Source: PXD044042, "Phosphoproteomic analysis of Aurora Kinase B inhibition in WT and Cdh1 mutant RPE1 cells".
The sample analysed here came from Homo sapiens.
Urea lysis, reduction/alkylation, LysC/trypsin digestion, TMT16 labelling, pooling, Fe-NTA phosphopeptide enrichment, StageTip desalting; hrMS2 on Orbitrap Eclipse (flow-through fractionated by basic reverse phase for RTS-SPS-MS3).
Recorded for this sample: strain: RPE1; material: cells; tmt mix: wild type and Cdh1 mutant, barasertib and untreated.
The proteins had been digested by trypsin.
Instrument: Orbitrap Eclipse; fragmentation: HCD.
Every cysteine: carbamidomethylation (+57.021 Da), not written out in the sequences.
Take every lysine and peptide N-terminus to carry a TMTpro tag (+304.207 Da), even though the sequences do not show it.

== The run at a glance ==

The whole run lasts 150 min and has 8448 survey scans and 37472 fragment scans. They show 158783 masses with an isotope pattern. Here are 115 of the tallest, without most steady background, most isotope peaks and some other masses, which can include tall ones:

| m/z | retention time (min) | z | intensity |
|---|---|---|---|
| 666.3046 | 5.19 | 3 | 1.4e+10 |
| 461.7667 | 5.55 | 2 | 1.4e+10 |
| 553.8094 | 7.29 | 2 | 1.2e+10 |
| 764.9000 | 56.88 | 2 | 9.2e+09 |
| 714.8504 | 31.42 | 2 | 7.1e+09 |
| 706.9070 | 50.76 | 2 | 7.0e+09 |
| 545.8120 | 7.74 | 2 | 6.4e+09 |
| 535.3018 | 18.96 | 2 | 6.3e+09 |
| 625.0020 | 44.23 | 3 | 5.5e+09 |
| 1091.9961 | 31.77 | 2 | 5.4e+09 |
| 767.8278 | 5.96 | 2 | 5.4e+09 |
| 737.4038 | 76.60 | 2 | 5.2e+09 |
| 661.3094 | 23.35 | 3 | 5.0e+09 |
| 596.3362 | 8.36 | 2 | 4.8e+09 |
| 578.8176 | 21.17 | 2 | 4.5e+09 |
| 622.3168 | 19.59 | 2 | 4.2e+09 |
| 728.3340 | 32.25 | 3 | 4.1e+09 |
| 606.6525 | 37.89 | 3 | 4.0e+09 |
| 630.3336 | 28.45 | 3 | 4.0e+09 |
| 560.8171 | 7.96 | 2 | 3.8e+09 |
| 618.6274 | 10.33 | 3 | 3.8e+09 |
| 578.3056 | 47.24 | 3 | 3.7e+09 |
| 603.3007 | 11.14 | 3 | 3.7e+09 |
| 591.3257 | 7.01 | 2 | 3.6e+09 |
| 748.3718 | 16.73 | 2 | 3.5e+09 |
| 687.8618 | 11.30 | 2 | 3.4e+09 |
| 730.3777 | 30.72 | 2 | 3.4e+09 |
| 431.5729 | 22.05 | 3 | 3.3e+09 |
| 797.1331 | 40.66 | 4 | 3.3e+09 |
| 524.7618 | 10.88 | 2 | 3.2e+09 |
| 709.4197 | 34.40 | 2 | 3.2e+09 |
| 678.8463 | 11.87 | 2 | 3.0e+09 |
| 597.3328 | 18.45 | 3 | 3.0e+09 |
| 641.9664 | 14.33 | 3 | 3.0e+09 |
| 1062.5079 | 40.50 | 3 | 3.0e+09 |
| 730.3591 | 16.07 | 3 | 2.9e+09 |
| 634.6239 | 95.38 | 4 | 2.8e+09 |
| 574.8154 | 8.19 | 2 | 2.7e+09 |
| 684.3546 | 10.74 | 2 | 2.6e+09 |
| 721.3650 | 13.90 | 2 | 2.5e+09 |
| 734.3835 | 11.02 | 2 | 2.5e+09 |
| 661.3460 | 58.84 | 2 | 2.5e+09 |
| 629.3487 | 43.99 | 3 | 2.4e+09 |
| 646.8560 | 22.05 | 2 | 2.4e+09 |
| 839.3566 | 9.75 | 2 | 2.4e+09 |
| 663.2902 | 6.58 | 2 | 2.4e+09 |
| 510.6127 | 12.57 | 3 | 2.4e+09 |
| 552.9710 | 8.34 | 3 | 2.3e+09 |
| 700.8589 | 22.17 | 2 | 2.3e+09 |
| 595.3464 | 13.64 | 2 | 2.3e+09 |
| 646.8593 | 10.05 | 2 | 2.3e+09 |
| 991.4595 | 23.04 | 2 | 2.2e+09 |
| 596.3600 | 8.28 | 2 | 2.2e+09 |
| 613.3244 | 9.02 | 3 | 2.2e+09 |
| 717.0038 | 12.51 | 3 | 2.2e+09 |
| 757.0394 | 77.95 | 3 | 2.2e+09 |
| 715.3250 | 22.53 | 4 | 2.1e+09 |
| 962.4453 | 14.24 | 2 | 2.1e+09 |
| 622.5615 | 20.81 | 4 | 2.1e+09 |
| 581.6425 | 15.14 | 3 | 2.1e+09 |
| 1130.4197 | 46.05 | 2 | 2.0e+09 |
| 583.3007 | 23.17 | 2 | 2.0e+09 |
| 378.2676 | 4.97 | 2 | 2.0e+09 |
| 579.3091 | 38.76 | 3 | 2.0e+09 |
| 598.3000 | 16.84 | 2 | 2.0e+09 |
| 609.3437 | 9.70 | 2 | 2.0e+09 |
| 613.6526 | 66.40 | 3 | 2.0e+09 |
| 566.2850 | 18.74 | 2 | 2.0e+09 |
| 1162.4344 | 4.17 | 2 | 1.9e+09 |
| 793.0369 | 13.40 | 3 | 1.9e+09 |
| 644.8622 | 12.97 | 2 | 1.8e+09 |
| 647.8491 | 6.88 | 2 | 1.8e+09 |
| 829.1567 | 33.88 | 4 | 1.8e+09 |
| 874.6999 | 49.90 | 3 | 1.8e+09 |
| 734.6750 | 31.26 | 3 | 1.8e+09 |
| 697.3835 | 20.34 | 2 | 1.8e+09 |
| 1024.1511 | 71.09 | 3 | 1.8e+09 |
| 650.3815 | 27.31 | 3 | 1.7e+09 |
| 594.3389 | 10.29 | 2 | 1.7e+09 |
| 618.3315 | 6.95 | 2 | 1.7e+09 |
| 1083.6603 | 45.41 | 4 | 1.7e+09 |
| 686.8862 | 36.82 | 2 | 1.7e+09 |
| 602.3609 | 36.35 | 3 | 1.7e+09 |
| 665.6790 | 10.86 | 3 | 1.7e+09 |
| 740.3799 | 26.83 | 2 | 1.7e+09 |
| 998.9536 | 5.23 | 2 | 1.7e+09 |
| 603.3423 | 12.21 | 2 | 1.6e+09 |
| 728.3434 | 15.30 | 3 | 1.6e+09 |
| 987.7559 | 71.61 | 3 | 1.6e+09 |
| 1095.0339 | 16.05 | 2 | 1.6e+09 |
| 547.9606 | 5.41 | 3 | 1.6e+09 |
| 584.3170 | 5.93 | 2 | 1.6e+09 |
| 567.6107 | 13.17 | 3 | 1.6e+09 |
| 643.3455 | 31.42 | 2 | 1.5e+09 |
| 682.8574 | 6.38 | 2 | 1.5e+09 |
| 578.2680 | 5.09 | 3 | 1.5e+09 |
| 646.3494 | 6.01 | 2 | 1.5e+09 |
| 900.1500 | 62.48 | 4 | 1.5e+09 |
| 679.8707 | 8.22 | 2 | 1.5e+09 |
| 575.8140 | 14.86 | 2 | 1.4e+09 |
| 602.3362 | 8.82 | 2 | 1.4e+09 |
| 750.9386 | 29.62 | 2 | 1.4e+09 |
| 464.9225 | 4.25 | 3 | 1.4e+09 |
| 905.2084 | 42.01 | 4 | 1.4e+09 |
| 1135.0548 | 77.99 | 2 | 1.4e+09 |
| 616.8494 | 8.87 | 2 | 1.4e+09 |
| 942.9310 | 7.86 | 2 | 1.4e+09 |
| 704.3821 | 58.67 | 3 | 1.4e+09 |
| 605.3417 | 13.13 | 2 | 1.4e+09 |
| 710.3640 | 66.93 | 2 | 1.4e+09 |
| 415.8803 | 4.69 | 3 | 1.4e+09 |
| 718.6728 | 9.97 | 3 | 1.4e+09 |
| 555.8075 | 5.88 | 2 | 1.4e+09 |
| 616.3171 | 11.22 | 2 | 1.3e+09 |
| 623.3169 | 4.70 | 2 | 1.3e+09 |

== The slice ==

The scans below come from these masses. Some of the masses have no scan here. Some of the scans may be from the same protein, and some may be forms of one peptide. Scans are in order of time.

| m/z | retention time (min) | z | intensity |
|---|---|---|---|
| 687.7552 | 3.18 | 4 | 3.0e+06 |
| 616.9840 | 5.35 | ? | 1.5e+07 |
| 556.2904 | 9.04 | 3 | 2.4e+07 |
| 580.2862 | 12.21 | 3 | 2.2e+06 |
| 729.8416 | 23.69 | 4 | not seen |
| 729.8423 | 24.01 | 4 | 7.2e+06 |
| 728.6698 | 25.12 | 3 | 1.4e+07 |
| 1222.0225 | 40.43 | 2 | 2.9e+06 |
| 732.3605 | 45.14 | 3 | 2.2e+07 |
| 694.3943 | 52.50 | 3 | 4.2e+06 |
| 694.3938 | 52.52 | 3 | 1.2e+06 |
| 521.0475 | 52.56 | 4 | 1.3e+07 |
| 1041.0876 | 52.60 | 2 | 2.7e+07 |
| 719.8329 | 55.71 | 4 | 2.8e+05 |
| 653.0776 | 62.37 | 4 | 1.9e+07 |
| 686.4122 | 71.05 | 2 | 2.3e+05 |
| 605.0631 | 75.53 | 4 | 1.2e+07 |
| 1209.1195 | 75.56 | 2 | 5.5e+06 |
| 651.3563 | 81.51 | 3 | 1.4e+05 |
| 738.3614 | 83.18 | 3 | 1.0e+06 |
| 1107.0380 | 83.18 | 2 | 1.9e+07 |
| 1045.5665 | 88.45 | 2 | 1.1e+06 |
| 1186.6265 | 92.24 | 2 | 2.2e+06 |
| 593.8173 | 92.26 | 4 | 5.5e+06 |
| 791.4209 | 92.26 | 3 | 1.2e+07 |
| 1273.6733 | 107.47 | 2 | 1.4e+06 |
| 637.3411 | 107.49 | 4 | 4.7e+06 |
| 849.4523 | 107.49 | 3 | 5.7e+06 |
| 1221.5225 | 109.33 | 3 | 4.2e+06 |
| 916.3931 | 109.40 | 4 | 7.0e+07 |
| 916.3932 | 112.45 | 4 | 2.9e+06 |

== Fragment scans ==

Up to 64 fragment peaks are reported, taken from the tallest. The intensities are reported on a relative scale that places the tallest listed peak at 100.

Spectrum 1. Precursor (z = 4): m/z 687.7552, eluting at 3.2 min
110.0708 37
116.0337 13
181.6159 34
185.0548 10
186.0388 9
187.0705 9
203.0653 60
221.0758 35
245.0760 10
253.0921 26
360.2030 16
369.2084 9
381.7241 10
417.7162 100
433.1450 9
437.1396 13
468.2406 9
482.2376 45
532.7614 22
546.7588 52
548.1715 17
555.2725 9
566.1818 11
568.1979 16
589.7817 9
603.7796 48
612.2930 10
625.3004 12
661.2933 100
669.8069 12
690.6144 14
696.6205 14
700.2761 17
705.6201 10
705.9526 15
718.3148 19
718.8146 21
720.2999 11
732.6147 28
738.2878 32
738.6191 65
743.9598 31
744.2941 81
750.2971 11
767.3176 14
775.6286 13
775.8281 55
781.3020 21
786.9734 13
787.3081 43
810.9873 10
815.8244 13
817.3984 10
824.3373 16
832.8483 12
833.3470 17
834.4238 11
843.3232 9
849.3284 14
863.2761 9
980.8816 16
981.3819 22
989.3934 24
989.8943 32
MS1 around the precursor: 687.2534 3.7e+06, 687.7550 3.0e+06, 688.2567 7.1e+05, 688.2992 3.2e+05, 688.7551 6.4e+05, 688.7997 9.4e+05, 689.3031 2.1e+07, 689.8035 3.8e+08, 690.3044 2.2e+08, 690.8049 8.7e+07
Fragment ions: 110.07 -> imm(H), 187.07 -> internal AD, 203.07 -> y2-H2O, 221.08 -> y2, 245.08 -> internal ED, 253.09 -> internal DH, 360.20 -> b3++, 417.72 -> b4++, 482.24 -> b5++, 546.76 -> b6++, 603.78 -> b7++, 661.29 -> b8++, 718.31 -> b9++, 718.81 -> b9++ 13C, 767.32 -> b10-NH3++, 775.83 -> b10++, 817.40 -> b4-NH3, 824.34 -> b11-NH3++, 832.85 -> b11++, 833.35 -> b11++ 13C, 834.42 -> b4, 989.39 -> b14-H3PO4++, 989.89 -> b14-H3PO4++ 13C
Peptide matches:
1) REEDEENDNDNES[Phospho]DHDEADS, 99%

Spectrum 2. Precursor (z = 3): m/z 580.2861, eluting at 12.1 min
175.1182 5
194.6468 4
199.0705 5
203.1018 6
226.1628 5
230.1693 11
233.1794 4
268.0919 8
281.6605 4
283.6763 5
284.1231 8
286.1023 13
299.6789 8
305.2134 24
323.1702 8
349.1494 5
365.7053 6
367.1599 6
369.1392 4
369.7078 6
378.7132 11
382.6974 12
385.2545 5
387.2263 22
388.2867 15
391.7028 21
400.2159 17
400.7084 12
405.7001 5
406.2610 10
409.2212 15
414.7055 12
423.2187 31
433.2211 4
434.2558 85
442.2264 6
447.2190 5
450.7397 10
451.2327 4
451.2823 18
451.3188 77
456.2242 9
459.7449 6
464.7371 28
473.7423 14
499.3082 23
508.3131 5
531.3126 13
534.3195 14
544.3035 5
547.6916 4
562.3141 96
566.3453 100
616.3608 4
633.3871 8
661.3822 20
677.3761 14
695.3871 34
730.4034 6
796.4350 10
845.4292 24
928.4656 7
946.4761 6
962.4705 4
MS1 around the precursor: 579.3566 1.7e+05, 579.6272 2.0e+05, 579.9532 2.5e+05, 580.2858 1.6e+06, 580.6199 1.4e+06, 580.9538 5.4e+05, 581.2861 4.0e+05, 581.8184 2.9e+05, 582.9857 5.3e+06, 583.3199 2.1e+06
Fragment ions: 226.16 -> y1++, 283.68 -> y2++, 305.21 -> cleaved tag, 406.26 -> a1, 434.26 -> b1, 451.32 -> y1, 534.32 -> a2, 544.30 -> b2-H2O, 562.31 -> b2, 566.35 -> y2, 633.39 -> a3, 661.38 -> b3, 677.38 -> y3-H2O, 695.39 -> y3, 730.40 -> b4-H3PO4, 796.44 -> y4, 845.43 -> b5-H3PO4, 946.48 -> b6-H3PO4
Peptide matches:
1) EQVS[Phospho]DTEDK, 99%

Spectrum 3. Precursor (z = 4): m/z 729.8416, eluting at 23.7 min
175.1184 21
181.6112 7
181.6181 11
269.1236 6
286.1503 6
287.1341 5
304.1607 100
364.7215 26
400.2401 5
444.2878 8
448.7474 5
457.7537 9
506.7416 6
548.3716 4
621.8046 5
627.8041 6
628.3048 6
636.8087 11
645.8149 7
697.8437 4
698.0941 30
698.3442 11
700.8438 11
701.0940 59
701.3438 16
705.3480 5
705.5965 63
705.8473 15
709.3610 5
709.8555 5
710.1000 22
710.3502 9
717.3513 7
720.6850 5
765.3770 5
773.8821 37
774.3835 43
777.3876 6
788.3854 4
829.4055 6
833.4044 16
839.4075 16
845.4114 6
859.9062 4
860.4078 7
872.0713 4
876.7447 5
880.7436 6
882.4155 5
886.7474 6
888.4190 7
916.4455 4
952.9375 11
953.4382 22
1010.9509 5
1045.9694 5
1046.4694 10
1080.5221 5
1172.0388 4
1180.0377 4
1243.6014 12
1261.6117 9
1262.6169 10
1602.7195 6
Fragment ions: 175.12 -> y1, 286.15 -> y2-H2O, 287.13 -> y2-NH3, 304.16 -> y2, 364.72 -> b4-H3PO4++, 400.24 -> b5-H3PO4++, 457.75 -> b6-H3PO4++, 506.74 -> b6++, 636.81 -> b10-H3PO4++, 700.84 -> y13-NH3++, 701.34 -> y13-NH3++ 13C, 705.35 -> p-H3PO4++++, 709.36 -> y13++, 717.35 -> y7, 773.88 -> y14++, 774.38 -> y14++ 13C, 788.39 -> y8, 859.91 -> y16++, 860.41 -> y16++ 13C, 916.45 -> y9, 952.94 -> y18++, 953.44 -> y18++ 13C, 1045.97 -> y20++, 1046.47 -> y20++ 13C, 1243.60 -> y12-H2O, 1261.61 -> y12, 1262.62 -> y12 13C
Peptide matches:
1) RPST[Phospho]ADGEGDERPFTQAGLGADER, 60%
2) RPS[Phospho]TADGEGDERPFTQAGLGADER, 40%

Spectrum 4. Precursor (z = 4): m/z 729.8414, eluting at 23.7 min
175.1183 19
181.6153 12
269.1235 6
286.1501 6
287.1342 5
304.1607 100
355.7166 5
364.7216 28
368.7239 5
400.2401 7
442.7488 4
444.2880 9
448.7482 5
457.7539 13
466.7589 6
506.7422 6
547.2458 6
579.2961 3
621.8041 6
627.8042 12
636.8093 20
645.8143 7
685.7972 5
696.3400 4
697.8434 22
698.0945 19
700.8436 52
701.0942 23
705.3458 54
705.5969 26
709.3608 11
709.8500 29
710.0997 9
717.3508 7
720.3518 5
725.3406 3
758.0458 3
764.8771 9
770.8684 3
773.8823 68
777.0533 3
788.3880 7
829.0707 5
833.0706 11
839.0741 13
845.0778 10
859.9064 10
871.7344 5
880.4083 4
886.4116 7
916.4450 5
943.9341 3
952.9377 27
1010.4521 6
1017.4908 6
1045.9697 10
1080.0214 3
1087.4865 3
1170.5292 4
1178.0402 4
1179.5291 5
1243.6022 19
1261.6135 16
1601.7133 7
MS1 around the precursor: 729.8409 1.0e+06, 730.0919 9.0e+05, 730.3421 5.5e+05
Fragment ions: 175.12 -> y1, 286.15 -> y2-H2O, 287.13 -> y2-NH3, 304.16 -> y2, 364.72 -> b4-H3PO4++, 400.24 -> b5-H3PO4++, 457.75 -> b6-H3PO4++, 506.74 -> b6++, 547.25 -> y5, 579.30 -> b9-H3PO4++, 636.81 -> b10-H3PO4++, 685.80 -> b10++, 700.84 -> y13-NH3++, 705.35 -> p-H3PO4++++, 705.60 -> p-H3PO4++++ 13C, 709.36 -> y13++, 717.35 -> y7, 725.34 -> p-H2O++++, 764.88 -> y14-H2O++, 773.88 -> y14++, 788.39 -> y8, 859.91 -> y16++, 871.73 -> b22+++, 916.45 -> y9, 943.93 -> y18-H2O++, 952.94 -> y18++, 1010.45 -> y19++, 1017.49 -> y10, 1045.97 -> y20++, 1080.02 -> b18-H3PO4++, 1087.49 -> y21-H3PO4++, 1179.53 -> y23-H3PO4++, 1243.60 -> y12-H2O, 1261.61 -> y12
Peptide matches:
1) RPST[Phospho]ADGEGDERPFTQAGLGADER, 75%
2) RPS[Phospho]TADGEGDERPFTQAGLGADER, 20%

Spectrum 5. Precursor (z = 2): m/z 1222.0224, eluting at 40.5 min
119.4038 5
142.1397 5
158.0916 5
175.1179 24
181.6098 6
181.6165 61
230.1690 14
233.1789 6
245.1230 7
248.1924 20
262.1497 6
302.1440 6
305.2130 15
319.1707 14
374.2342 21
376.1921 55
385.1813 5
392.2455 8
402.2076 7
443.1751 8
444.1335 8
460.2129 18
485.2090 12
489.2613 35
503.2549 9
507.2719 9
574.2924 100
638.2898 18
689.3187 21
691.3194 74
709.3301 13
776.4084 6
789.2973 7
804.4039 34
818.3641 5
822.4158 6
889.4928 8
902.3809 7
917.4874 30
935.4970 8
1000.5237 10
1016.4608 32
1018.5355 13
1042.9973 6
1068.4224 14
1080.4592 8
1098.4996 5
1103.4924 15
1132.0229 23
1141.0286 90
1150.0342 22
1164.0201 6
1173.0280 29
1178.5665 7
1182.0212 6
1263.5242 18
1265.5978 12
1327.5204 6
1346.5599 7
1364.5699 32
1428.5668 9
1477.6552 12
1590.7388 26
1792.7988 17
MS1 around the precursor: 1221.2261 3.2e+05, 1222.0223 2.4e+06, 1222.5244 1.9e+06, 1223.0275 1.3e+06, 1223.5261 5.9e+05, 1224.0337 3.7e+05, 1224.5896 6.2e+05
Fragment ions: 158.09 -> y1-NH3, 175.12 -> y1, 245.12 -> y2-NH3, 262.15 -> y2, 302.14 -> y3-NH3, 305.21 -> cleaved tag, 319.17 -> y3, 392.25 -> b1, 402.21 -> y4-CH4SO, 443.18 -> internal PTED, 489.26 -> b2-H2O, 503.25 -> y5-CH4SO, 507.27 -> b2, 574.29 -> y6-CH4SO, 638.29 -> y6, 689.32 -> y7-CH4SO, 691.32 -> b4-H3PO4, 789.30 -> b4, 804.40 -> b5-H3PO4, 818.36 -> y8-CH4SO, 902.38 -> b5, 917.49 -> b6-H3PO4, 1016.46 -> y10-CH4SO, 1018.54 -> b7-H3PO4, 1080.46 -> y10, 1098.50 -> b7-H2O, 1103.49 -> y11-CH4SO, 1173.03 -> p-H3PO4++, 1178.57 -> b8-H3PO4, 1263.52 -> y12-CH4SO, 1265.60 -> b9-H3PO4, 1327.52 -> y12, 1364.57 -> y13-CH4SO, 1428.57 -> y13, 1477.66 -> y14-CH4SO, 1590.74 -> y15-CH4SO
Peptide matches:
1) SDS[Phospho]DLLTCSPTEDATM[Oxidation]GSR, 90%
2) S[Phospho]DSDLLTCSPTEDATM[Oxidation]GSR, 10%

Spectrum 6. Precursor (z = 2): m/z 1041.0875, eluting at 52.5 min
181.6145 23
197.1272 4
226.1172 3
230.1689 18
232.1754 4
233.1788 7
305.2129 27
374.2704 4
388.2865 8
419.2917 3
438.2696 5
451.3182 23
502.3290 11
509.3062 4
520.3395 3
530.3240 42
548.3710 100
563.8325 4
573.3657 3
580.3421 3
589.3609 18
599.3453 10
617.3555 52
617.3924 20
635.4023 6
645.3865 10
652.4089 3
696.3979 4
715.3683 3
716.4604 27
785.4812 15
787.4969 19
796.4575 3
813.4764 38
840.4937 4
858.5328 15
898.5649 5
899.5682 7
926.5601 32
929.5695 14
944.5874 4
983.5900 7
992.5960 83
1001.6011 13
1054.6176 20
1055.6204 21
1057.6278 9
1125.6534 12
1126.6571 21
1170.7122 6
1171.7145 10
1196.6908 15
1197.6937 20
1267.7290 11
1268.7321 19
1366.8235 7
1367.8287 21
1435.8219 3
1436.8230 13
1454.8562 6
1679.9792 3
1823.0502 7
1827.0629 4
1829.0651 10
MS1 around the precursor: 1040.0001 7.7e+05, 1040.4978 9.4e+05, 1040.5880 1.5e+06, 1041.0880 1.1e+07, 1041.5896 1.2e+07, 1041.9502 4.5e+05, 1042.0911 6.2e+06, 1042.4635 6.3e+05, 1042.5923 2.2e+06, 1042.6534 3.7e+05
Fragment ions: 197.13 -> internal PV, 305.21 -> cleaved tag, 374.27 -> a1, 438.27 -> internal PVIQ, 451.32 -> y1, 502.33 -> a2, 509.31 -> internal PVIQA, 530.32 -> b2, 548.37 -> y2, 580.34 -> internal PVIQAA, 589.36 -> a3, 599.35 -> b3-H2O, 617.36 -> b3, 617.39 -> y3-H3PO4, 696.40 -> b4-H2O, 715.37 -> y3, 716.46 -> y4-H3PO4, 785.48 -> a5, 787.50 -> y5-H3PO4, 796.46 -> b5-NH3, 813.48 -> b5, 858.53 -> y6-H3PO4, 898.56 -> a6, 926.56 -> b6, 929.57 -> y7-H3PO4, 1054.62 -> b7, 1055.62 -> b7 13C, 1057.63 -> y8-H3PO4, 1125.65 -> b8, 1170.71 -> y9-H3PO4, 1196.69 -> b9, 1197.69 -> b9 13C, 1267.73 -> b10, 1435.82 -> b12-H3PO4
Peptide matches:
1) PQSPVIQAAAVS[Phospho]PK, 99%

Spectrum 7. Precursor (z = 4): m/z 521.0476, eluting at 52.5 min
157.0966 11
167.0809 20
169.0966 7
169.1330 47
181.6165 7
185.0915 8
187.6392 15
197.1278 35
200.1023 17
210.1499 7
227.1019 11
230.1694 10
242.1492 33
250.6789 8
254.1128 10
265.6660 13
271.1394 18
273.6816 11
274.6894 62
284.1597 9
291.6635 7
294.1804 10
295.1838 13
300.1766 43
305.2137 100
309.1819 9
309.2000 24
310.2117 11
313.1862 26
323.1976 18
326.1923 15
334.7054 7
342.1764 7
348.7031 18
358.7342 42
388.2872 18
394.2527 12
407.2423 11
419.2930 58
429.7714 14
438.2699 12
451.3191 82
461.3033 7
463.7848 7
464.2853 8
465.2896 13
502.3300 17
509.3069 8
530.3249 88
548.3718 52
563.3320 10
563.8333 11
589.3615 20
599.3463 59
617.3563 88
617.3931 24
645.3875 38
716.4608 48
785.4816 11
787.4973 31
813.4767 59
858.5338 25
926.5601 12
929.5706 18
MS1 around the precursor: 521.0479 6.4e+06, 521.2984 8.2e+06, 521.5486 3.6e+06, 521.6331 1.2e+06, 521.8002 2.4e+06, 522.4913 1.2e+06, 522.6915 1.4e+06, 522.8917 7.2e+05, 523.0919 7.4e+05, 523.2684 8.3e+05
Same neutral mass as scan 6, at another charge and at about the same time. Recurring here: that scan's b2, b3, b5, b6, y1 and y2.
Fragment ions: 157.10 -> internal SP-CO, 167.08 -> internal SP-H2O, 169.13 -> internal PV-CO, 185.09 -> internal SP, 197.13 -> internal PV, 200.10 -> internal QA, 242.15 -> internal IQ, 271.14 -> internal QAA, 274.69 -> y2++, 284.16 -> internal SPV, 305.21 -> cleaved tag, 309.20 -> y3-H3PO4++, 310.21 -> internal PVI, 313.19 -> internal IQA, 342.18 -> internal QAAA, 358.73 -> y4-H3PO4++, 394.25 -> y5-H3PO4++, 429.77 -> y6-H3PO4++, 438.27 -> internal PVIQ, 451.32 -> y1, 465.29 -> y7-H3PO4++, 502.33 -> a2, 509.31 -> internal PVIQA, 530.32 -> b2, 548.37 -> y2, 589.36 -> a3, 599.35 -> b3-H2O, 617.36 -> b3, 617.39 -> y3-H3PO4, 716.46 -> y4-H3PO4, 785.48 -> a5, 787.50 -> y5-H3PO4, 813.48 -> b5, 858.53 -> y6-H3PO4, 926.56 -> b6, 929.57 -> y7-H3PO4
Peptide matches:
1) PQSPVIQAAAVS[Phospho]PK, 99%

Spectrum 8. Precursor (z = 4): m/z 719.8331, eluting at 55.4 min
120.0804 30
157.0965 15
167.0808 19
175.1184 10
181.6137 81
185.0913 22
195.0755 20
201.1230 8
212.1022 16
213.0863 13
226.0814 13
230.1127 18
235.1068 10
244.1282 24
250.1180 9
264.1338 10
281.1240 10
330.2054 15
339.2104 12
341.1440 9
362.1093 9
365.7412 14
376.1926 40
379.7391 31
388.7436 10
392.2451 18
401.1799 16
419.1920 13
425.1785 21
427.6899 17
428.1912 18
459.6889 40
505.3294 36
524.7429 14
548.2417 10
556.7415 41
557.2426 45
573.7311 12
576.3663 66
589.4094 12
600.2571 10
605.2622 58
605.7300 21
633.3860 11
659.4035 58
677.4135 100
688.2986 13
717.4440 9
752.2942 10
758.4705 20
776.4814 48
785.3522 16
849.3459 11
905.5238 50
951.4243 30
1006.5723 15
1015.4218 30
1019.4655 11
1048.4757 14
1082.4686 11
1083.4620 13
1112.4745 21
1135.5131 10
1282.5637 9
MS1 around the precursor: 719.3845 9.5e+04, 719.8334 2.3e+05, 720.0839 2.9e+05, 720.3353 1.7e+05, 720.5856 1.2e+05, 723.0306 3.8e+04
Fragment ions: 120.08 -> imm(F), 157.10 -> internal PS-CO, 167.08 -> internal PS-H2O, 175.12 -> y1, 185.09 -> internal PS, 201.12 -> internal TV, 212.10 -> internal NP, 230.11 -> internal TQ, 235.11 -> internal SF, 362.11 -> internal PPS[Phospho], 376.19 -> y3, 392.25 -> b1, 419.19 -> internal PSFS, 425.18 -> y8++, 459.69 -> y9-H3PO4++, 505.33 -> b2, 548.24 -> y5, 556.74 -> y11-H3PO4++, 557.24 -> y11-H3PO4++ 13C, 573.73 -> y11-CH4SO++, 576.37 -> b3, 600.26 -> y12-H3PO4++, 605.26 -> y6, 605.73 -> y11++, 659.40 -> b4-H2O, 677.41 -> b4, 688.30 -> y7-CH4SO, 752.29 -> y7, 758.47 -> b5-H2O, 776.48 -> b5, 785.35 -> y8-CH4SO, 849.35 -> y8, 905.52 -> b6, 1006.57 -> b7, 1015.42 -> y10-H3PO4, 1112.47 -> y11-H3PO4
Peptide matches:
1) SLATVETQNPSFSPPS[Phospho]PM[Oxidation]GGDSNR, 99%

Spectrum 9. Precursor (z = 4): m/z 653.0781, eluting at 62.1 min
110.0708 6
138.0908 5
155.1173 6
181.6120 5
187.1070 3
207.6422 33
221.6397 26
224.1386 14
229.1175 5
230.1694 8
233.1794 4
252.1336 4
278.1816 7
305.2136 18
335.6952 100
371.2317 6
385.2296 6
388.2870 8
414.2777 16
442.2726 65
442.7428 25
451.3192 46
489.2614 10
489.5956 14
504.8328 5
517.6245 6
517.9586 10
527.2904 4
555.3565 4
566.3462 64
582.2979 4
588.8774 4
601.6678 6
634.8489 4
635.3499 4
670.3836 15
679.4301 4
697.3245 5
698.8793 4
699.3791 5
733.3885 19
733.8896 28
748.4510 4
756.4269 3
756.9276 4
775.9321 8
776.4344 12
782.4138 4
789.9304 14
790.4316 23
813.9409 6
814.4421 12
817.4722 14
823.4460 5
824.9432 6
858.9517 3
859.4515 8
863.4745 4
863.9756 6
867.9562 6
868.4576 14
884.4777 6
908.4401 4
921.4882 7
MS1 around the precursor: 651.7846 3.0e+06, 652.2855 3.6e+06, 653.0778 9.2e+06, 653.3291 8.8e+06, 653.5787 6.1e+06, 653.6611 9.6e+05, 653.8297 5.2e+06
Fragment ions: 110.07 -> imm(H), 221.64 -> b1++, 229.12 -> internal LD, 278.18 -> b2++, 305.21 -> cleaved tag, 335.70 -> b3++, 385.23 -> b4++, 414.28 -> a1, 442.27 -> b1, 442.74 -> b5++, 451.32 -> y1, 555.36 -> b2, 566.35 -> y2, 634.85 -> b8++, 635.35 -> b8++ 13C, 670.38 -> b3, 679.43 -> y3, 698.88 -> b9++, 699.38 -> b9++ 13C, 733.39 -> b10-H3PO4++, 733.89 -> b10-H3PO4++ 13C, 748.45 -> y4-H3PO4, 789.93 -> b11-H3PO4++, 790.43 -> b11-H3PO4++ 13C, 884.48 -> b5
Peptide matches:
1) HLDVDLDRQS[Phospho]LSS[Phospho]IDK, 80%
2) HLDVDLDRQS[Phospho]LS[Phospho]SIDK, 20%

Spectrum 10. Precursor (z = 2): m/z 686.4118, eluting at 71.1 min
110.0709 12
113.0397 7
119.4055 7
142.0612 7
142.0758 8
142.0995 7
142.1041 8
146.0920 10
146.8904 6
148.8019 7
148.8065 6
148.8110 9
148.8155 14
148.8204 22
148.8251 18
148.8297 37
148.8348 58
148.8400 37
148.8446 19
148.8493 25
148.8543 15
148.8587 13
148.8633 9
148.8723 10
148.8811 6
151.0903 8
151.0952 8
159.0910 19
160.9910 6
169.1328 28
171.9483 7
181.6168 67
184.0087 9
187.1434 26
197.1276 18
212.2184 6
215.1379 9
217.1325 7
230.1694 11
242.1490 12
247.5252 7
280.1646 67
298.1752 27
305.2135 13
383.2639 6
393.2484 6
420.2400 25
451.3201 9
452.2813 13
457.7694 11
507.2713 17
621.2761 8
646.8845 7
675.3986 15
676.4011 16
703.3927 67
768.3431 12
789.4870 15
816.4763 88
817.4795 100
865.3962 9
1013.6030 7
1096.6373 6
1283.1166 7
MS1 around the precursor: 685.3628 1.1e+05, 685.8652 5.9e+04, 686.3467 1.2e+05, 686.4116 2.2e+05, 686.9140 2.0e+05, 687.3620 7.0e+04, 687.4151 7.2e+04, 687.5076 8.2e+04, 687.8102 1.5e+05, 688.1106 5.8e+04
Fragment ions: no ion series assigned
Peptide matches: none found

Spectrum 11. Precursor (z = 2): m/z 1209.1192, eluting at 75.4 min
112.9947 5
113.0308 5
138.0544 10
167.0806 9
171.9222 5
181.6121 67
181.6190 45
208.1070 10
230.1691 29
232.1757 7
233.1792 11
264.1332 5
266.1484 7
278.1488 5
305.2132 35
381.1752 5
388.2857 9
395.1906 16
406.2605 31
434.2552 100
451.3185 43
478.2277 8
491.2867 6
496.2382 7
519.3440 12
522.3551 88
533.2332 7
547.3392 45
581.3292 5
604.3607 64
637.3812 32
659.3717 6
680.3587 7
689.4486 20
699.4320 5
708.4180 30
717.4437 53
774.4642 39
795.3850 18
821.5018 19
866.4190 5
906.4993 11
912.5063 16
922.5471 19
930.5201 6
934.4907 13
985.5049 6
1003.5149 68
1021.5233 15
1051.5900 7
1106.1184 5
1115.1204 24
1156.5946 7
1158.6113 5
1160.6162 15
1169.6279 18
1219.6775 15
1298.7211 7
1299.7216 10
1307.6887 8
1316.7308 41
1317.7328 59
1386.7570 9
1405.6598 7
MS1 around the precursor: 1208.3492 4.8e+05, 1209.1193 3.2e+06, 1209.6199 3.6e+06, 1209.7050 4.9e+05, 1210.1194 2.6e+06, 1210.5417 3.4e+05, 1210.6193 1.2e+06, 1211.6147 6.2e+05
Fragment ions: 266.15 -> internal PPA, 305.21 -> cleaved tag, 395.19 -> internal PPAE, 406.26 -> a1, 434.26 -> b1, 451.32 -> y1, 496.24 -> internal PPAET, 519.34 -> a2, 522.36 -> y2, 547.34 -> b2, 604.36 -> b3, 637.38 -> y3, 689.45 -> a4, 699.43 -> b4-H2O, 708.42 -> y4, 717.44 -> b4, 774.46 -> b5, 821.50 -> y5, 906.50 -> a6, 922.55 -> y6, 934.49 -> b6, 1003.51 -> b7-H3PO4, 1051.59 -> y7, 1219.68 -> y9, 1298.72 -> y10-H2O, 1299.72 -> y10-H2O 13C, 1316.73 -> y10, 1317.73 -> y10 13C
Peptide matches:
1) ELGLGCS[Phospho]PPAETLADAK, 99%

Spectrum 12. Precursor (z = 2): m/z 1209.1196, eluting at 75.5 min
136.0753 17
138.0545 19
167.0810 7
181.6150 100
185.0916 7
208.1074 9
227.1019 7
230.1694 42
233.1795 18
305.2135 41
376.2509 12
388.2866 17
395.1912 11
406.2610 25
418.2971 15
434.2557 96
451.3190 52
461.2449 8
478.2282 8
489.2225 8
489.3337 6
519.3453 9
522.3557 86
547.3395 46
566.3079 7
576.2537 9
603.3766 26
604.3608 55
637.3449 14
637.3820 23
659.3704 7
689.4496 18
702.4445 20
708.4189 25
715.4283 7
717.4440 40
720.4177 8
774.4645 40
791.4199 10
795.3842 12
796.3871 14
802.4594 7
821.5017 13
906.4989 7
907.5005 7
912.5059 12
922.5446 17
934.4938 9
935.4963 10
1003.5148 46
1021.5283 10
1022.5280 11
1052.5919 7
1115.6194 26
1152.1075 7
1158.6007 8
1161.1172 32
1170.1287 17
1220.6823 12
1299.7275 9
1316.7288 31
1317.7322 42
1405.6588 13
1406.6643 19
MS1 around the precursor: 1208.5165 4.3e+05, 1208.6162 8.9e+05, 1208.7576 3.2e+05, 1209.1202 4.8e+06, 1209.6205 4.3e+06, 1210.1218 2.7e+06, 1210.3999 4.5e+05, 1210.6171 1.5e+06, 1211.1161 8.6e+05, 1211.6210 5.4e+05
The same precursor as scan 11 and at about the same time. The peaks in common include scan 11's b6, y1, y2, y3, y4, y5, y6 and y10.
Fragment ions: 305.21 -> cleaved tag, 395.19 -> internal PPAE, 406.26 -> a1, 434.26 -> b1, 451.32 -> y1, 519.35 -> a2, 522.36 -> y2, 547.34 -> b2, 604.36 -> b3, 637.38 -> y3, 689.45 -> a4, 708.42 -> y4, 717.44 -> b4, 774.46 -> b5, 821.50 -> y5, 906.50 -> a6, 907.50 -> a6 13C, 922.54 -> y6, 934.49 -> b6, 935.50 -> b6 13C, 1003.51 -> b7-H3PO4, 1316.73 -> y10, 1317.73 -> y10 13C
Peptide matches:
1) ELGLGCS[Phospho]PPAETLADAK, 99%

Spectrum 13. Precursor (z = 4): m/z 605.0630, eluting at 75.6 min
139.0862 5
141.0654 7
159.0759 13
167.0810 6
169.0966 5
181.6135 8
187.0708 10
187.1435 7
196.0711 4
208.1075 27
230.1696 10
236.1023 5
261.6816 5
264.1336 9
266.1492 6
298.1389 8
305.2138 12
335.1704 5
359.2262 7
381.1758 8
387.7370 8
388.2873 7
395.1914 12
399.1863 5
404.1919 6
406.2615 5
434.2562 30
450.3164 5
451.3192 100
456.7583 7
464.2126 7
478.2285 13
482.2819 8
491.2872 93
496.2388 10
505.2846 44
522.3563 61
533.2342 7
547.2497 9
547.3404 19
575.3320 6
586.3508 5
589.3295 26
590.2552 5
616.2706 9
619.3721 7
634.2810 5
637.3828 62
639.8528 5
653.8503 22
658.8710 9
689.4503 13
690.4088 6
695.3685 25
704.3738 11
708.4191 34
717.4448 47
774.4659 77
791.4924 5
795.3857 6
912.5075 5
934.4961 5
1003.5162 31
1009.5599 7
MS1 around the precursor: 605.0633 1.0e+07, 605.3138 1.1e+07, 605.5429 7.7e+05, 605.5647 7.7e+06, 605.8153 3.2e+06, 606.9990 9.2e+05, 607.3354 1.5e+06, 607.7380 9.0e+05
Same neutral mass as scan 11, in a different charge state and at about the same time. The peaks in common include scan 11's b2, b4, b5, b6, y1, y2, y3 and y4.
Fragment ions: 159.08 -> internal AD-CO, 169.10 -> internal PA, 187.07 -> internal AD, 261.68 -> y2++, 266.15 -> internal PPA, 298.14 -> internal PAE, 305.21 -> cleaved tag, 395.19 -> internal PPAE, 399.19 -> internal PAET, 406.26 -> a1, 434.26 -> b1, 451.32 -> y1, 496.24 -> internal PPAET, 522.36 -> y2, 547.34 -> b2, 586.35 -> b3-H2O, 619.37 -> y3-H2O, 637.38 -> y3, 658.87 -> y10++, 689.45 -> a4, 690.41 -> y4-H2O, 708.42 -> y4, 717.44 -> b4, 774.47 -> b5, 934.50 -> b6, 1003.52 -> b7-H3PO4
Peptide matches:
1) ELGLGCS[Phospho]PPAETLADAK, 95%

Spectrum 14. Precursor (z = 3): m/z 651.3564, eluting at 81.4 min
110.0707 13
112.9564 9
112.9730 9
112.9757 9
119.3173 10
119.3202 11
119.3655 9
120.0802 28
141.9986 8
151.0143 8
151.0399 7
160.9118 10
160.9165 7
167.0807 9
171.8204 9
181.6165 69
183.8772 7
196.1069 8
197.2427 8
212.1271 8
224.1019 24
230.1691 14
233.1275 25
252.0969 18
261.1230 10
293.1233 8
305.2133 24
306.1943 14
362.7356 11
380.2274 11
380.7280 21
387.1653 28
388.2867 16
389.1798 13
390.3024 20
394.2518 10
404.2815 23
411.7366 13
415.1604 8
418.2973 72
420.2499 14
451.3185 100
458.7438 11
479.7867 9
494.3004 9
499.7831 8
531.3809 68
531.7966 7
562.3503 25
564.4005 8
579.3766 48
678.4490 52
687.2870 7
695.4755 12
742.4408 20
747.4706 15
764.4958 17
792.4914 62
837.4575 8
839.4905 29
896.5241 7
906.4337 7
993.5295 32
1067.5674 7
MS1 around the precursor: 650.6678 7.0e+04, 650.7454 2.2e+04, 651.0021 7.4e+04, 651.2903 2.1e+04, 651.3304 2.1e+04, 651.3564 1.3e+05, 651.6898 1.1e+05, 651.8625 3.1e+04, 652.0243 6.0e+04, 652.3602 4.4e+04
Fragment ions: 120.08 -> imm(F), 233.13 -> internal PY-CO, 261.12 -> internal PY, 305.21 -> cleaved tag, 389.18 -> internal PYQ, 390.30 -> a1, 411.74 -> y4-NH3++, 418.30 -> b1, 420.25 -> y4++, 451.32 -> y1, 531.38 -> b2, 531.80 -> y7-H3PO4++, 562.35 -> y2-NH3, 579.38 -> y2, 678.45 -> b3, 742.44 -> y3, 764.50 -> a4, 792.49 -> b4, 839.49 -> y4
Peptide matches:
1) LLFNPS[Phospho]GPYQK, 99%

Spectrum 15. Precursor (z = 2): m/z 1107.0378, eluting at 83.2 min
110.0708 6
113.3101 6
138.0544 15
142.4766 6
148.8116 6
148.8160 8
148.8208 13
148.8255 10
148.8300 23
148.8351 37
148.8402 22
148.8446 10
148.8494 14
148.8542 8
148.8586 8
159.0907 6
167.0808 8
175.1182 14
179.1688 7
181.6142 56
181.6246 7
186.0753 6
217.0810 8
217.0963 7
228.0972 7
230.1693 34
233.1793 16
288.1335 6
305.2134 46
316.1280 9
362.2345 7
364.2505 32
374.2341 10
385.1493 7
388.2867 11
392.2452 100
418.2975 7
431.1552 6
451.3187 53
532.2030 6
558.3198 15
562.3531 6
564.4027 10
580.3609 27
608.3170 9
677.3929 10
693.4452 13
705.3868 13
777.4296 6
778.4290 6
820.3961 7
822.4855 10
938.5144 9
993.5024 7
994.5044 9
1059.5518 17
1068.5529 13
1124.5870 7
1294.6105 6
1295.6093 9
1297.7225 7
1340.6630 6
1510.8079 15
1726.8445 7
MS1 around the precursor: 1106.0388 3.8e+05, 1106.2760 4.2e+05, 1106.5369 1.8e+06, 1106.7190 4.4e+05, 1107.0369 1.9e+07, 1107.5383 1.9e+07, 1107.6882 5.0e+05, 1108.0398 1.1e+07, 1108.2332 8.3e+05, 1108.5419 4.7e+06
Fragment ions: 159.09 -> imm(W), 305.21 -> cleaved tag, 364.25 -> a1, 392.25 -> b1, 431.16 -> internal EWD, 451.32 -> y1, 558.32 -> b3-H3PO4, 562.35 -> y2-H2O, 580.36 -> y2, 693.45 -> y3, 705.39 -> b4-H3PO4, 822.49 -> y4
Peptide matches:
1) SPS[Phospho]FASEWDEIEK, 85%
2) SPSFAS[Phospho]EWDEIEK, 10%

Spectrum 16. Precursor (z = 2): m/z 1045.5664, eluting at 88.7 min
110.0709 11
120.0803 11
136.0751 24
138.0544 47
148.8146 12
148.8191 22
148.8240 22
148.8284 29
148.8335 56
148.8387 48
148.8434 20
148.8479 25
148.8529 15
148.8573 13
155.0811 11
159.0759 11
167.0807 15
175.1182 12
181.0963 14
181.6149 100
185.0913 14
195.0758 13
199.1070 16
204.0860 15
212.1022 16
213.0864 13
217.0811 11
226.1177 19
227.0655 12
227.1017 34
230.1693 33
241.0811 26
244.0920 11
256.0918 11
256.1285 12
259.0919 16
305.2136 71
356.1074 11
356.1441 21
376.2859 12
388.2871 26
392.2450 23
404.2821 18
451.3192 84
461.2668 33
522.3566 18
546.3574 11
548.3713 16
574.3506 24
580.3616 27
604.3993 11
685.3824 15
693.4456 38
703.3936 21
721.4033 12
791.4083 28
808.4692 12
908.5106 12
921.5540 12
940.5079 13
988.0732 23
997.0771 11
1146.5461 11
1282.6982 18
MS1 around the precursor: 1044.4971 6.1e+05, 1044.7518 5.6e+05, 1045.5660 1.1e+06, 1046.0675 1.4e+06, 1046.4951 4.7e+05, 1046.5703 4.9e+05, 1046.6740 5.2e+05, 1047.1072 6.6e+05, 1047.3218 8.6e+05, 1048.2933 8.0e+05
Fragment ions: 305.21 -> cleaved tag, 392.25 -> b1, 451.32 -> y1, 461.27 -> b2-H3PO4, 574.35 -> b3-H3PO4, 580.36 -> y2, 693.45 -> y3, 703.39 -> b4-H3PO4, 808.47 -> y4, 921.55 -> y5
Peptide matches:
1) SS[Phospho]LEGPTILDIEK, 75%
2) SSLEGPT[Phospho]ILDIEK, 20%

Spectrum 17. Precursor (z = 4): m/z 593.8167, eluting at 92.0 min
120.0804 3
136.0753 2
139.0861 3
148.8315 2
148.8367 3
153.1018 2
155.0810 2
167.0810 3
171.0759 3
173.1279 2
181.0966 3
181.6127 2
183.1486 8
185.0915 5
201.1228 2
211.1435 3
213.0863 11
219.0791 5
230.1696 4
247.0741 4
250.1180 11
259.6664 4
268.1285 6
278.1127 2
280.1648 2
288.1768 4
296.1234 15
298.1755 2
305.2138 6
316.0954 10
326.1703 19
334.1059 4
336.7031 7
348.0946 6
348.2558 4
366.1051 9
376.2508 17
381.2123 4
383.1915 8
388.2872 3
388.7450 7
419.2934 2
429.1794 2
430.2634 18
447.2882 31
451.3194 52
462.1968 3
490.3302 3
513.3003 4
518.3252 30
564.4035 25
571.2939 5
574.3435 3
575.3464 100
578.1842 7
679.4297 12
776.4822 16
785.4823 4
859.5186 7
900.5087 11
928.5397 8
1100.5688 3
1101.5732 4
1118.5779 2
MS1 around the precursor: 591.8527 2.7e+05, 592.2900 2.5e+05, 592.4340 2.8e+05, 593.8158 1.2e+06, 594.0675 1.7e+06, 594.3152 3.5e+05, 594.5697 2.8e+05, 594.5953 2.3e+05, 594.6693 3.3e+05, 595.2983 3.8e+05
Fragment ions: 155.08 -> internal GP, 167.08 -> internal PS-H2O, 173.13 -> internal SL-CO, 183.15 -> internal PL-CO, 185.09 -> internal PS, 201.12 -> internal SL, 211.14 -> internal PL, 213.09 -> internal PD, 219.08 -> internal MS, 247.07 -> internal DM, 280.16 -> internal SLP-H2O, 298.18 -> internal SLP, 305.21 -> cleaved tag, 316.10 -> internal DMS-H2O, 326.17 -> internal PLD, 334.11 -> internal DMS, 348.09 -> internal PST[Phospho]-H2O, 348.26 -> a1, 366.11 -> internal PST[Phospho], 376.25 -> b1, 383.19 -> internal GPLD, 388.75 -> y4++, 419.29 -> a2, 430.26 -> y5-H3PO4++, 447.29 -> b2, 451.32 -> y1, 490.33 -> a3, 518.33 -> b3, 564.40 -> y2, 571.29 -> y7++, 575.35 -> b4, 578.18 -> internal PST[Phospho]PD, 679.43 -> y3, 776.48 -> y4, 785.48 -> b6, 859.52 -> y5-H3PO4, 900.51 -> b7, 1100.57 -> b9-H2O, 1101.57 -> b9-H2O 13C, 1118.58 -> b9
Peptide matches:
1) AAAGPLDMSLPST[Phospho]PDIK, 95%

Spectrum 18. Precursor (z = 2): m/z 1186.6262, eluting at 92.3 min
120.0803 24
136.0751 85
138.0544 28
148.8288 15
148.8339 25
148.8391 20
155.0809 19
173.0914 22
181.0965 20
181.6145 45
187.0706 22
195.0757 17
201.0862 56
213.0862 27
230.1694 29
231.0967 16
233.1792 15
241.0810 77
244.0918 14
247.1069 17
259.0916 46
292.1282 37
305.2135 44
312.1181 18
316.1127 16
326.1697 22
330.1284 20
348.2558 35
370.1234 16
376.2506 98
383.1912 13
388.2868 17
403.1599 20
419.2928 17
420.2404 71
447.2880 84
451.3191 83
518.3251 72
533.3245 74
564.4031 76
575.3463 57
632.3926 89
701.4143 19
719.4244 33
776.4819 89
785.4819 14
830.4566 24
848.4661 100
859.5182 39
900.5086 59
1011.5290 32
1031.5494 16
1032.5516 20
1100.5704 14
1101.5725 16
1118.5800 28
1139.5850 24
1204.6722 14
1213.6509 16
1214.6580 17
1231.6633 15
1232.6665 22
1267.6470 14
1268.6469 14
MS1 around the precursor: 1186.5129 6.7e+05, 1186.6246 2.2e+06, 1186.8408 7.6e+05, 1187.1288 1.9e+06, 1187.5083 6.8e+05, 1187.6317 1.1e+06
The same neutral mass as scan 17, at another charge and at about the same time. The peaks in common include scan 17's b3, b4, b6, b7, b9, y1, y2 and y4.
Fragment ions: 305.21 -> cleaved tag, 326.17 -> internal PLD, 348.26 -> a1, 376.25 -> b1, 383.19 -> internal GPLD, 419.29 -> a2, 447.29 -> b2, 451.32 -> y1, 518.33 -> b3, 564.40 -> y2, 575.35 -> b4, 776.48 -> y4, 785.48 -> b6, 859.52 -> y5-H3PO4, 900.51 -> b7, 1031.55 -> b8, 1032.55 -> b8 13C, 1100.57 -> b9-H2O, 1101.57 -> b9-H2O 13C, 1118.58 -> b9, 1213.65 -> b10-H2O, 1214.66 -> b10-H2O 13C, 1231.66 -> b10, 1232.67 -> b10 13C
Peptide matches:
1) AAAGPLDMSLPST[Phospho]PDIK, 80%
2) AAAGPLDMSLPS[Phospho]TPDIK, 20%

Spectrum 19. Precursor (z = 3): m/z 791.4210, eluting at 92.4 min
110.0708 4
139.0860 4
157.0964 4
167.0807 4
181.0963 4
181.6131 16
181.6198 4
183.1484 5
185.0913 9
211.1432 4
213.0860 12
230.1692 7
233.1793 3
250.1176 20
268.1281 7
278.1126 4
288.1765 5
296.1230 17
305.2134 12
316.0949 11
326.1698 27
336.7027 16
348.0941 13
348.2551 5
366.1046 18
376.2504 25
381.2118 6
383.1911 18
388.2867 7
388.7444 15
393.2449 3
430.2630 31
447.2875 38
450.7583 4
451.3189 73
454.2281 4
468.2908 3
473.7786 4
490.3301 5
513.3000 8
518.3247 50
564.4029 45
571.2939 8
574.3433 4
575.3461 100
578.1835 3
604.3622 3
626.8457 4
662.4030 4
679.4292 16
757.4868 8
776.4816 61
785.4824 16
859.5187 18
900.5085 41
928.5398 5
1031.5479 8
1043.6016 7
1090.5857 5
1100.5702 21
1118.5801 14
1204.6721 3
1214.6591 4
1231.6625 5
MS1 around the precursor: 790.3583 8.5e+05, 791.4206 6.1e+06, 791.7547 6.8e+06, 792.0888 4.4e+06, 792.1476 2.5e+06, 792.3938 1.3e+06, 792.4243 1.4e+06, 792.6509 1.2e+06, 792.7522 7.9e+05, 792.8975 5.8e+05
The same neutral mass as scan 17, in a different charge state and at about the same time. Shared peaks include scan 17's b7, b9, y1, y2, y3, y4, y4++ and y7++.
Fragment ions: 157.10 -> internal PS-CO, 167.08 -> internal PS-H2O, 183.15 -> internal PL-CO, 185.09 -> internal PS, 211.14 -> internal PL, 213.09 -> internal PD, 305.21 -> cleaved tag, 326.17 -> internal PLD, 348.09 -> internal PST[Phospho]-H2O, 348.26 -> a1, 366.10 -> internal PST[Phospho], 376.25 -> b1, 383.19 -> internal GPLD, 388.74 -> y4++, 430.26 -> y5-H3PO4++, 447.29 -> b2, 451.32 -> y1, 473.78 -> y6-H3PO4++, 490.33 -> a3, 518.32 -> b3, 564.40 -> y2, 571.29 -> y7++, 575.35 -> b4, 578.18 -> internal PST[Phospho]PD, 662.40 -> y3-NH3, 679.43 -> y3, 757.49 -> a6, 776.48 -> y4, 785.48 -> b6, 859.52 -> y5-H3PO4, 900.51 -> b7, 1031.55 -> b8, 1043.60 -> y7-H3PO4, 1090.59 -> a9, 1100.57 -> b9-H2O, 1118.58 -> b9, 1231.66 -> b10
Peptide matches:
1) AAAGPLDMSLPST[Phospho]PDIK, 95%

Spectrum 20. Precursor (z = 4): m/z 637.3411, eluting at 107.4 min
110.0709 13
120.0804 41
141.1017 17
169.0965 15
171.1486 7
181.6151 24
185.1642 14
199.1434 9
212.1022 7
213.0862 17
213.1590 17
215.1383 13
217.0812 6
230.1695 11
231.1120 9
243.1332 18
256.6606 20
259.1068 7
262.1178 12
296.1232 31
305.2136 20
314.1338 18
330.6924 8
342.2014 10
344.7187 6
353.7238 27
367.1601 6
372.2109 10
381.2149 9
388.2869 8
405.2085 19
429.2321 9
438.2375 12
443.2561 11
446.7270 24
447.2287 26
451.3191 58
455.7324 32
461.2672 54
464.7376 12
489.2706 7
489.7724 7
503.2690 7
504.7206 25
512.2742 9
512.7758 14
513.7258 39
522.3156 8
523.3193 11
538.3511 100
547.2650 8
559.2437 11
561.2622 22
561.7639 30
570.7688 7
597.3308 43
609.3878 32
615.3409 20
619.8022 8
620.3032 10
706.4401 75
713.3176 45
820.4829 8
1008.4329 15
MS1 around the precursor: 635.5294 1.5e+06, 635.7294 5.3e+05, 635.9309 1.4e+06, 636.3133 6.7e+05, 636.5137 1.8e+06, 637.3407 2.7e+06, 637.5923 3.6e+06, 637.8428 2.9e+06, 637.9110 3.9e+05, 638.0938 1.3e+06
Fragment ions: 120.08 -> imm(F), 296.12 -> internal PDT-H2O, 305.21 -> cleaved tag, 314.13 -> internal PDT, 342.20 -> internal VLE, 344.72 -> y4-H2O++, 353.72 -> y4++, 367.16 -> internal PGPD, 429.23 -> internal DTLV, 451.32 -> y1, 461.27 -> b2-H3PO4, 489.27 -> internal VLEF, 538.35 -> y2, 559.24 -> b2, 609.39 -> y3, 615.34 -> b4-H3PO4, 706.44 -> y4, 713.32 -> b4, 820.48 -> y5, 1008.43 -> b7-H2O
Peptide matches:
1) SS[Phospho]PGPDTLVVLEFNPASK, 75%
2) S[Phospho]SPGPDTLVVLEFNPASK, 10%

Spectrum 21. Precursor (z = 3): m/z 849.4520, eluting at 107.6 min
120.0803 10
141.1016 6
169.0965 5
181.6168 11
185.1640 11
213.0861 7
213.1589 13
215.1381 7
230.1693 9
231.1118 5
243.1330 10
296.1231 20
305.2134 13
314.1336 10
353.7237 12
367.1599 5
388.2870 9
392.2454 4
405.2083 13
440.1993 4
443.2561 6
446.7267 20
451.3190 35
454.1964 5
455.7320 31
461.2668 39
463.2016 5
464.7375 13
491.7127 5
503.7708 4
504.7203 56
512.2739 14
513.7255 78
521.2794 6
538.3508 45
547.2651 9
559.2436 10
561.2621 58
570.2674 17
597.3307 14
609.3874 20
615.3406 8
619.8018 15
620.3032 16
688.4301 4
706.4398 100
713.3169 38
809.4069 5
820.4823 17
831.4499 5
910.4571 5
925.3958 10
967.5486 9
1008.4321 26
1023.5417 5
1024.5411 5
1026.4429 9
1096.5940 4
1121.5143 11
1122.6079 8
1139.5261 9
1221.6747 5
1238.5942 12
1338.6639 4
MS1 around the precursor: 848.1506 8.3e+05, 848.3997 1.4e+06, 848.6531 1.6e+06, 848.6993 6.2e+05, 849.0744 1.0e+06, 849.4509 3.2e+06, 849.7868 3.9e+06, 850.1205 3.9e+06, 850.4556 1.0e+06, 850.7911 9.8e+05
Fragment ions: 120.08 -> imm(F), 141.10 -> internal PA-CO, 169.10 -> internal PA, 185.16 -> internal LV-CO, 213.09 -> internal PD, 213.16 -> internal LV, 215.14 -> internal TL, 243.13 -> internal LE, 296.12 -> internal PDT-H2O, 305.21 -> cleaved tag, 314.13 -> internal PDT, 353.72 -> y4++, 367.16 -> internal PGPD, 392.25 -> b1, 451.32 -> y1, 461.27 -> b2-H3PO4, 538.35 -> y2, 559.24 -> b2, 609.39 -> y3, 615.34 -> b4-H3PO4, 688.43 -> y4-H2O, 706.44 -> y4, 713.32 -> b4, 820.48 -> y5, 925.40 -> b6, 967.55 -> y6, 1008.43 -> b7-H2O, 1026.44 -> b7, 1096.59 -> y7, 1121.51 -> b8-H2O, 1139.53 -> b8, 1238.59 -> b9
Peptide matches:
1) SS[Phospho]PGPDTLVVLEFNPASK, 99%

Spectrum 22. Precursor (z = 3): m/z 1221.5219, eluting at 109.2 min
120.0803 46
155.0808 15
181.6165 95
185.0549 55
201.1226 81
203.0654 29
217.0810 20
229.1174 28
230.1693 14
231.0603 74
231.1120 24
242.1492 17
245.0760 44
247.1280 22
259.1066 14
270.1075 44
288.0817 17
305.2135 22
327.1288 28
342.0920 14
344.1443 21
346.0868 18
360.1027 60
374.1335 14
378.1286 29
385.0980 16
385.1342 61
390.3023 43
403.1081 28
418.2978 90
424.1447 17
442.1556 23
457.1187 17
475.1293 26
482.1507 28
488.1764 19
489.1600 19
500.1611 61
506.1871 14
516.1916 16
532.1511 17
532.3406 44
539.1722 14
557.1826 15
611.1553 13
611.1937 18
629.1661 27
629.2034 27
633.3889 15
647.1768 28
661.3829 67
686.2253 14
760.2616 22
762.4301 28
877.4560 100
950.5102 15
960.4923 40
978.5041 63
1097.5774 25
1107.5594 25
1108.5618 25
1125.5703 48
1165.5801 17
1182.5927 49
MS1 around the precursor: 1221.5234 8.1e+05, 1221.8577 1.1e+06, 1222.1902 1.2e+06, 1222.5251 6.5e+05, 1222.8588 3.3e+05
Fragment ions: 120.08 -> imm(F), 229.12 -> y2-H2O, 247.13 -> y2, 270.11 -> internal PGD, 288.08 -> internal GDD, 305.21 -> cleaved tag, 327.13 -> internal GPGD, 342.09 -> internal DDE-H2O, 344.14 -> y3-H2O, 346.09 -> internal DDD, 360.10 -> internal DDE, 378.13 -> internal FDD, 385.13 -> internal PGDD, 390.30 -> a1, 403.11 -> internal GDDD, 418.30 -> b1, 475.13 -> internal DDDE, 500.16 -> internal PGDDD, 506.19 -> internal QFDD, 532.34 -> b2, 629.20 -> internal PGDDDE, 633.39 -> a3, 661.38 -> b3, 762.43 -> b4, 877.46 -> b5, 950.51 -> a6, 960.49 -> b6-H2O, 978.50 -> b6, 1097.58 -> a7, 1107.56 -> b7-H2O, 1108.56 -> b7-H2O 13C, 1125.57 -> b7, 1182.59 -> b8
Peptide matches:
1) INETDTFGPGDDDEIQFDDIGDDDEDIDDI, 90%

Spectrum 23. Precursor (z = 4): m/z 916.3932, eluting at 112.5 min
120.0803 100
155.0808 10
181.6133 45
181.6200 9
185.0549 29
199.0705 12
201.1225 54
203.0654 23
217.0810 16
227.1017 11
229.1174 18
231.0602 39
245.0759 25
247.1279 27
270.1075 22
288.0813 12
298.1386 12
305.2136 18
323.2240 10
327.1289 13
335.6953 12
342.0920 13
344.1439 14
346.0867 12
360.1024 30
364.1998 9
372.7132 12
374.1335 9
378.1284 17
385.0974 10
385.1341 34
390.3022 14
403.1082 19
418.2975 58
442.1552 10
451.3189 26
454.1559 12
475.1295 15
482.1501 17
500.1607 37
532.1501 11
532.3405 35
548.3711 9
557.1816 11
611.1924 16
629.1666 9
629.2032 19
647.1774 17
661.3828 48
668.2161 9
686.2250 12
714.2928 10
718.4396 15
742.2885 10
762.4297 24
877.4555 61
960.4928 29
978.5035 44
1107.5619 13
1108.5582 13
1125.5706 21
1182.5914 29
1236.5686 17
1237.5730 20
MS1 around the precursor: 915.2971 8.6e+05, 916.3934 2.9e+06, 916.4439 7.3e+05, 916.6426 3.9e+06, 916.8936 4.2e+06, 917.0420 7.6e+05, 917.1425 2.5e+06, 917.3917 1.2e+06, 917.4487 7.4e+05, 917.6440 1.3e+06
Same neutral mass as scan 22, in a different charge state, but 3 min later. Shared peaks include scan 22's b2, b3, b4, b5, b6, b7, b8 and y2.
Fragment ions: 120.08 -> imm(F), 229.12 -> y2-H2O, 247.13 -> y2, 270.11 -> internal PGD, 288.08 -> internal GDD, 305.21 -> cleaved tag, 327.13 -> internal GPGD, 342.09 -> internal DDE-H2O, 344.14 -> y3-H2O, 346.09 -> internal DDD, 360.10 -> internal DDE, 378.13 -> internal FDD, 385.13 -> internal PGDD, 390.30 -> a1, 403.11 -> internal GDDD, 418.30 -> b1, 475.13 -> internal DDDE, 500.16 -> internal PGDDD, 532.34 -> b2, 629.20 -> internal PGDDDE, 661.38 -> b3, 762.43 -> b4, 877.46 -> b5, 960.49 -> b6-H2O, 978.50 -> b6, 1107.56 -> b7-H2O, 1108.56 -> b7-H2O 13C, 1125.57 -> b7, 1182.59 -> b8
Peptide matches:
1) INETDTFGPGDDDEIQFDDIGDDDEDIDDI, 90%

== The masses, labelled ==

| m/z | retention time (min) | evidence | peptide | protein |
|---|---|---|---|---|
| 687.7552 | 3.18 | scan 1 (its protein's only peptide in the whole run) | REEDEENDNDNES[Phospho]DHDEADS | CHRAC1 (rests on one peptide) |
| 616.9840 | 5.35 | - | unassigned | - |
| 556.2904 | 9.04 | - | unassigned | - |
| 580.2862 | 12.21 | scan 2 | EQVS[Phospho]DTEDK | KATNIP |
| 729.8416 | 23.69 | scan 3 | RPST[Phospho]ADGEGDERPFTQAGLGADER (site uncertain) | KATNIP |
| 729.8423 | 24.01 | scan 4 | RPST[Phospho]ADGEGDERPFTQAGLGADER (site uncertain) | KATNIP |
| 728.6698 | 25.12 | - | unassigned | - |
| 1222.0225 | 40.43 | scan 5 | SDS[Phospho]DLLTCSPTEDATM[Oxidation]GSR (site uncertain) | ANKS1A |
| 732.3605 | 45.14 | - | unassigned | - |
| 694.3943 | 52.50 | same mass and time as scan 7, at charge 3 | PQSPVIQAAAVS[Phospho]PK | ARFGEF2 |
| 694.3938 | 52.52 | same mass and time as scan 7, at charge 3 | PQSPVIQAAAVS[Phospho]PK | ARFGEF2 |
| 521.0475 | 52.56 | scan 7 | PQSPVIQAAAVS[Phospho]PK | ARFGEF2 |
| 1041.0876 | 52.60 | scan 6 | PQSPVIQAAAVS[Phospho]PK | ARFGEF2 |
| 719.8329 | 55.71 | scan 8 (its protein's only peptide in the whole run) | SLATVETQNPSFSPPS[Phospho]PM[Oxidation]GGDSNR | PDE4DIP (rests on one peptide) |
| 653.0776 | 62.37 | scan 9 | HLDVDLDRQS[Phospho]LSS[Phospho]IDK (site uncertain) | ARFGEF2 |
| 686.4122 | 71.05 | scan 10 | unassigned | - |
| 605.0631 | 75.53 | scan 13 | ELGLGCS[Phospho]PPAETLADAK | KATNIP |
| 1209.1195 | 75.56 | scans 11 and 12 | ELGLGCS[Phospho]PPAETLADAK | KATNIP |
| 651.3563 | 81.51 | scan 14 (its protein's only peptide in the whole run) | LLFNPS[Phospho]GPYQK | CKLF (rests on one peptide) |
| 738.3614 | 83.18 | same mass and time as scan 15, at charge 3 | SPS[Phospho]FASEWDEIEK (site uncertain) | ANKS1A |
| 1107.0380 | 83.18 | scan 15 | SPS[Phospho]FASEWDEIEK (site uncertain) | ANKS1A |
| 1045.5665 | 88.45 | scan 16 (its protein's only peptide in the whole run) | SS[Phospho]LEGPTILDIEK (site uncertain) | CYFIP1 (rests on one peptide) |
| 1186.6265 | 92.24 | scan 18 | AAAGPLDMSLPST[Phospho]PDIK (site uncertain) | ATF7 |
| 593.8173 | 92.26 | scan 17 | AAAGPLDMSLPST[Phospho]PDIK | ATF7 |
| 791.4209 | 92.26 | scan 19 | AAAGPLDMSLPST[Phospho]PDIK | ATF7 |
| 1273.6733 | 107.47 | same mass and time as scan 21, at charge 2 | SS[Phospho]PGPDTLVVLEFNPASK | KATNIP |
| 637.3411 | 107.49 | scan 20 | SS[Phospho]PGPDTLVVLEFNPASK (site uncertain) | KATNIP |
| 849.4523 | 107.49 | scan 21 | SS[Phospho]PGPDTLVVLEFNPASK | KATNIP |
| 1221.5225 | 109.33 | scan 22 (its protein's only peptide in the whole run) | INETDTFGPGDDDEIQFDDIGDDDEDIDDI | EIF1AY (or a close relative) (rests on one peptide) |
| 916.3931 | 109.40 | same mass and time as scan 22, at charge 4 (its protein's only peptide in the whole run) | INETDTFGPGDDDEIQFDDIGDDDEDIDDI | EIF1AY (or a close relative) (rests on one peptide) |
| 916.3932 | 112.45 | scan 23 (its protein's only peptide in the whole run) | INETDTFGPGDDDEIQFDDIGDDDEDIDDI | EIF1AY (or a close relative) (rests on one peptide) |

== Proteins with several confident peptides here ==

- Scans 2, 3, 4, 11, 12, 13, 20 and 21: 4 peptides of Katanin-interacting protein (KATNIP, O60303). These scans cover residues 252-269, 457-465, 654-670 and 1161-1184 of its 1618 residues.
- Scans 5 and 15: 2 peptides of Ankyrin repeat and SAM domain-containing protein 1A (ANKS1A, Q92625). These scans cover residues 626-644 and 661-673 of its 1134 residues.
- Scans 6, 7 and 9: 2 peptides of Brefeldin A-inhibited guanine nucleotide-exchange protein 2 (ARFGEF2, Q9Y6D5). These scans cover residues 216-229 and 1502-1517 of its 1785 residues.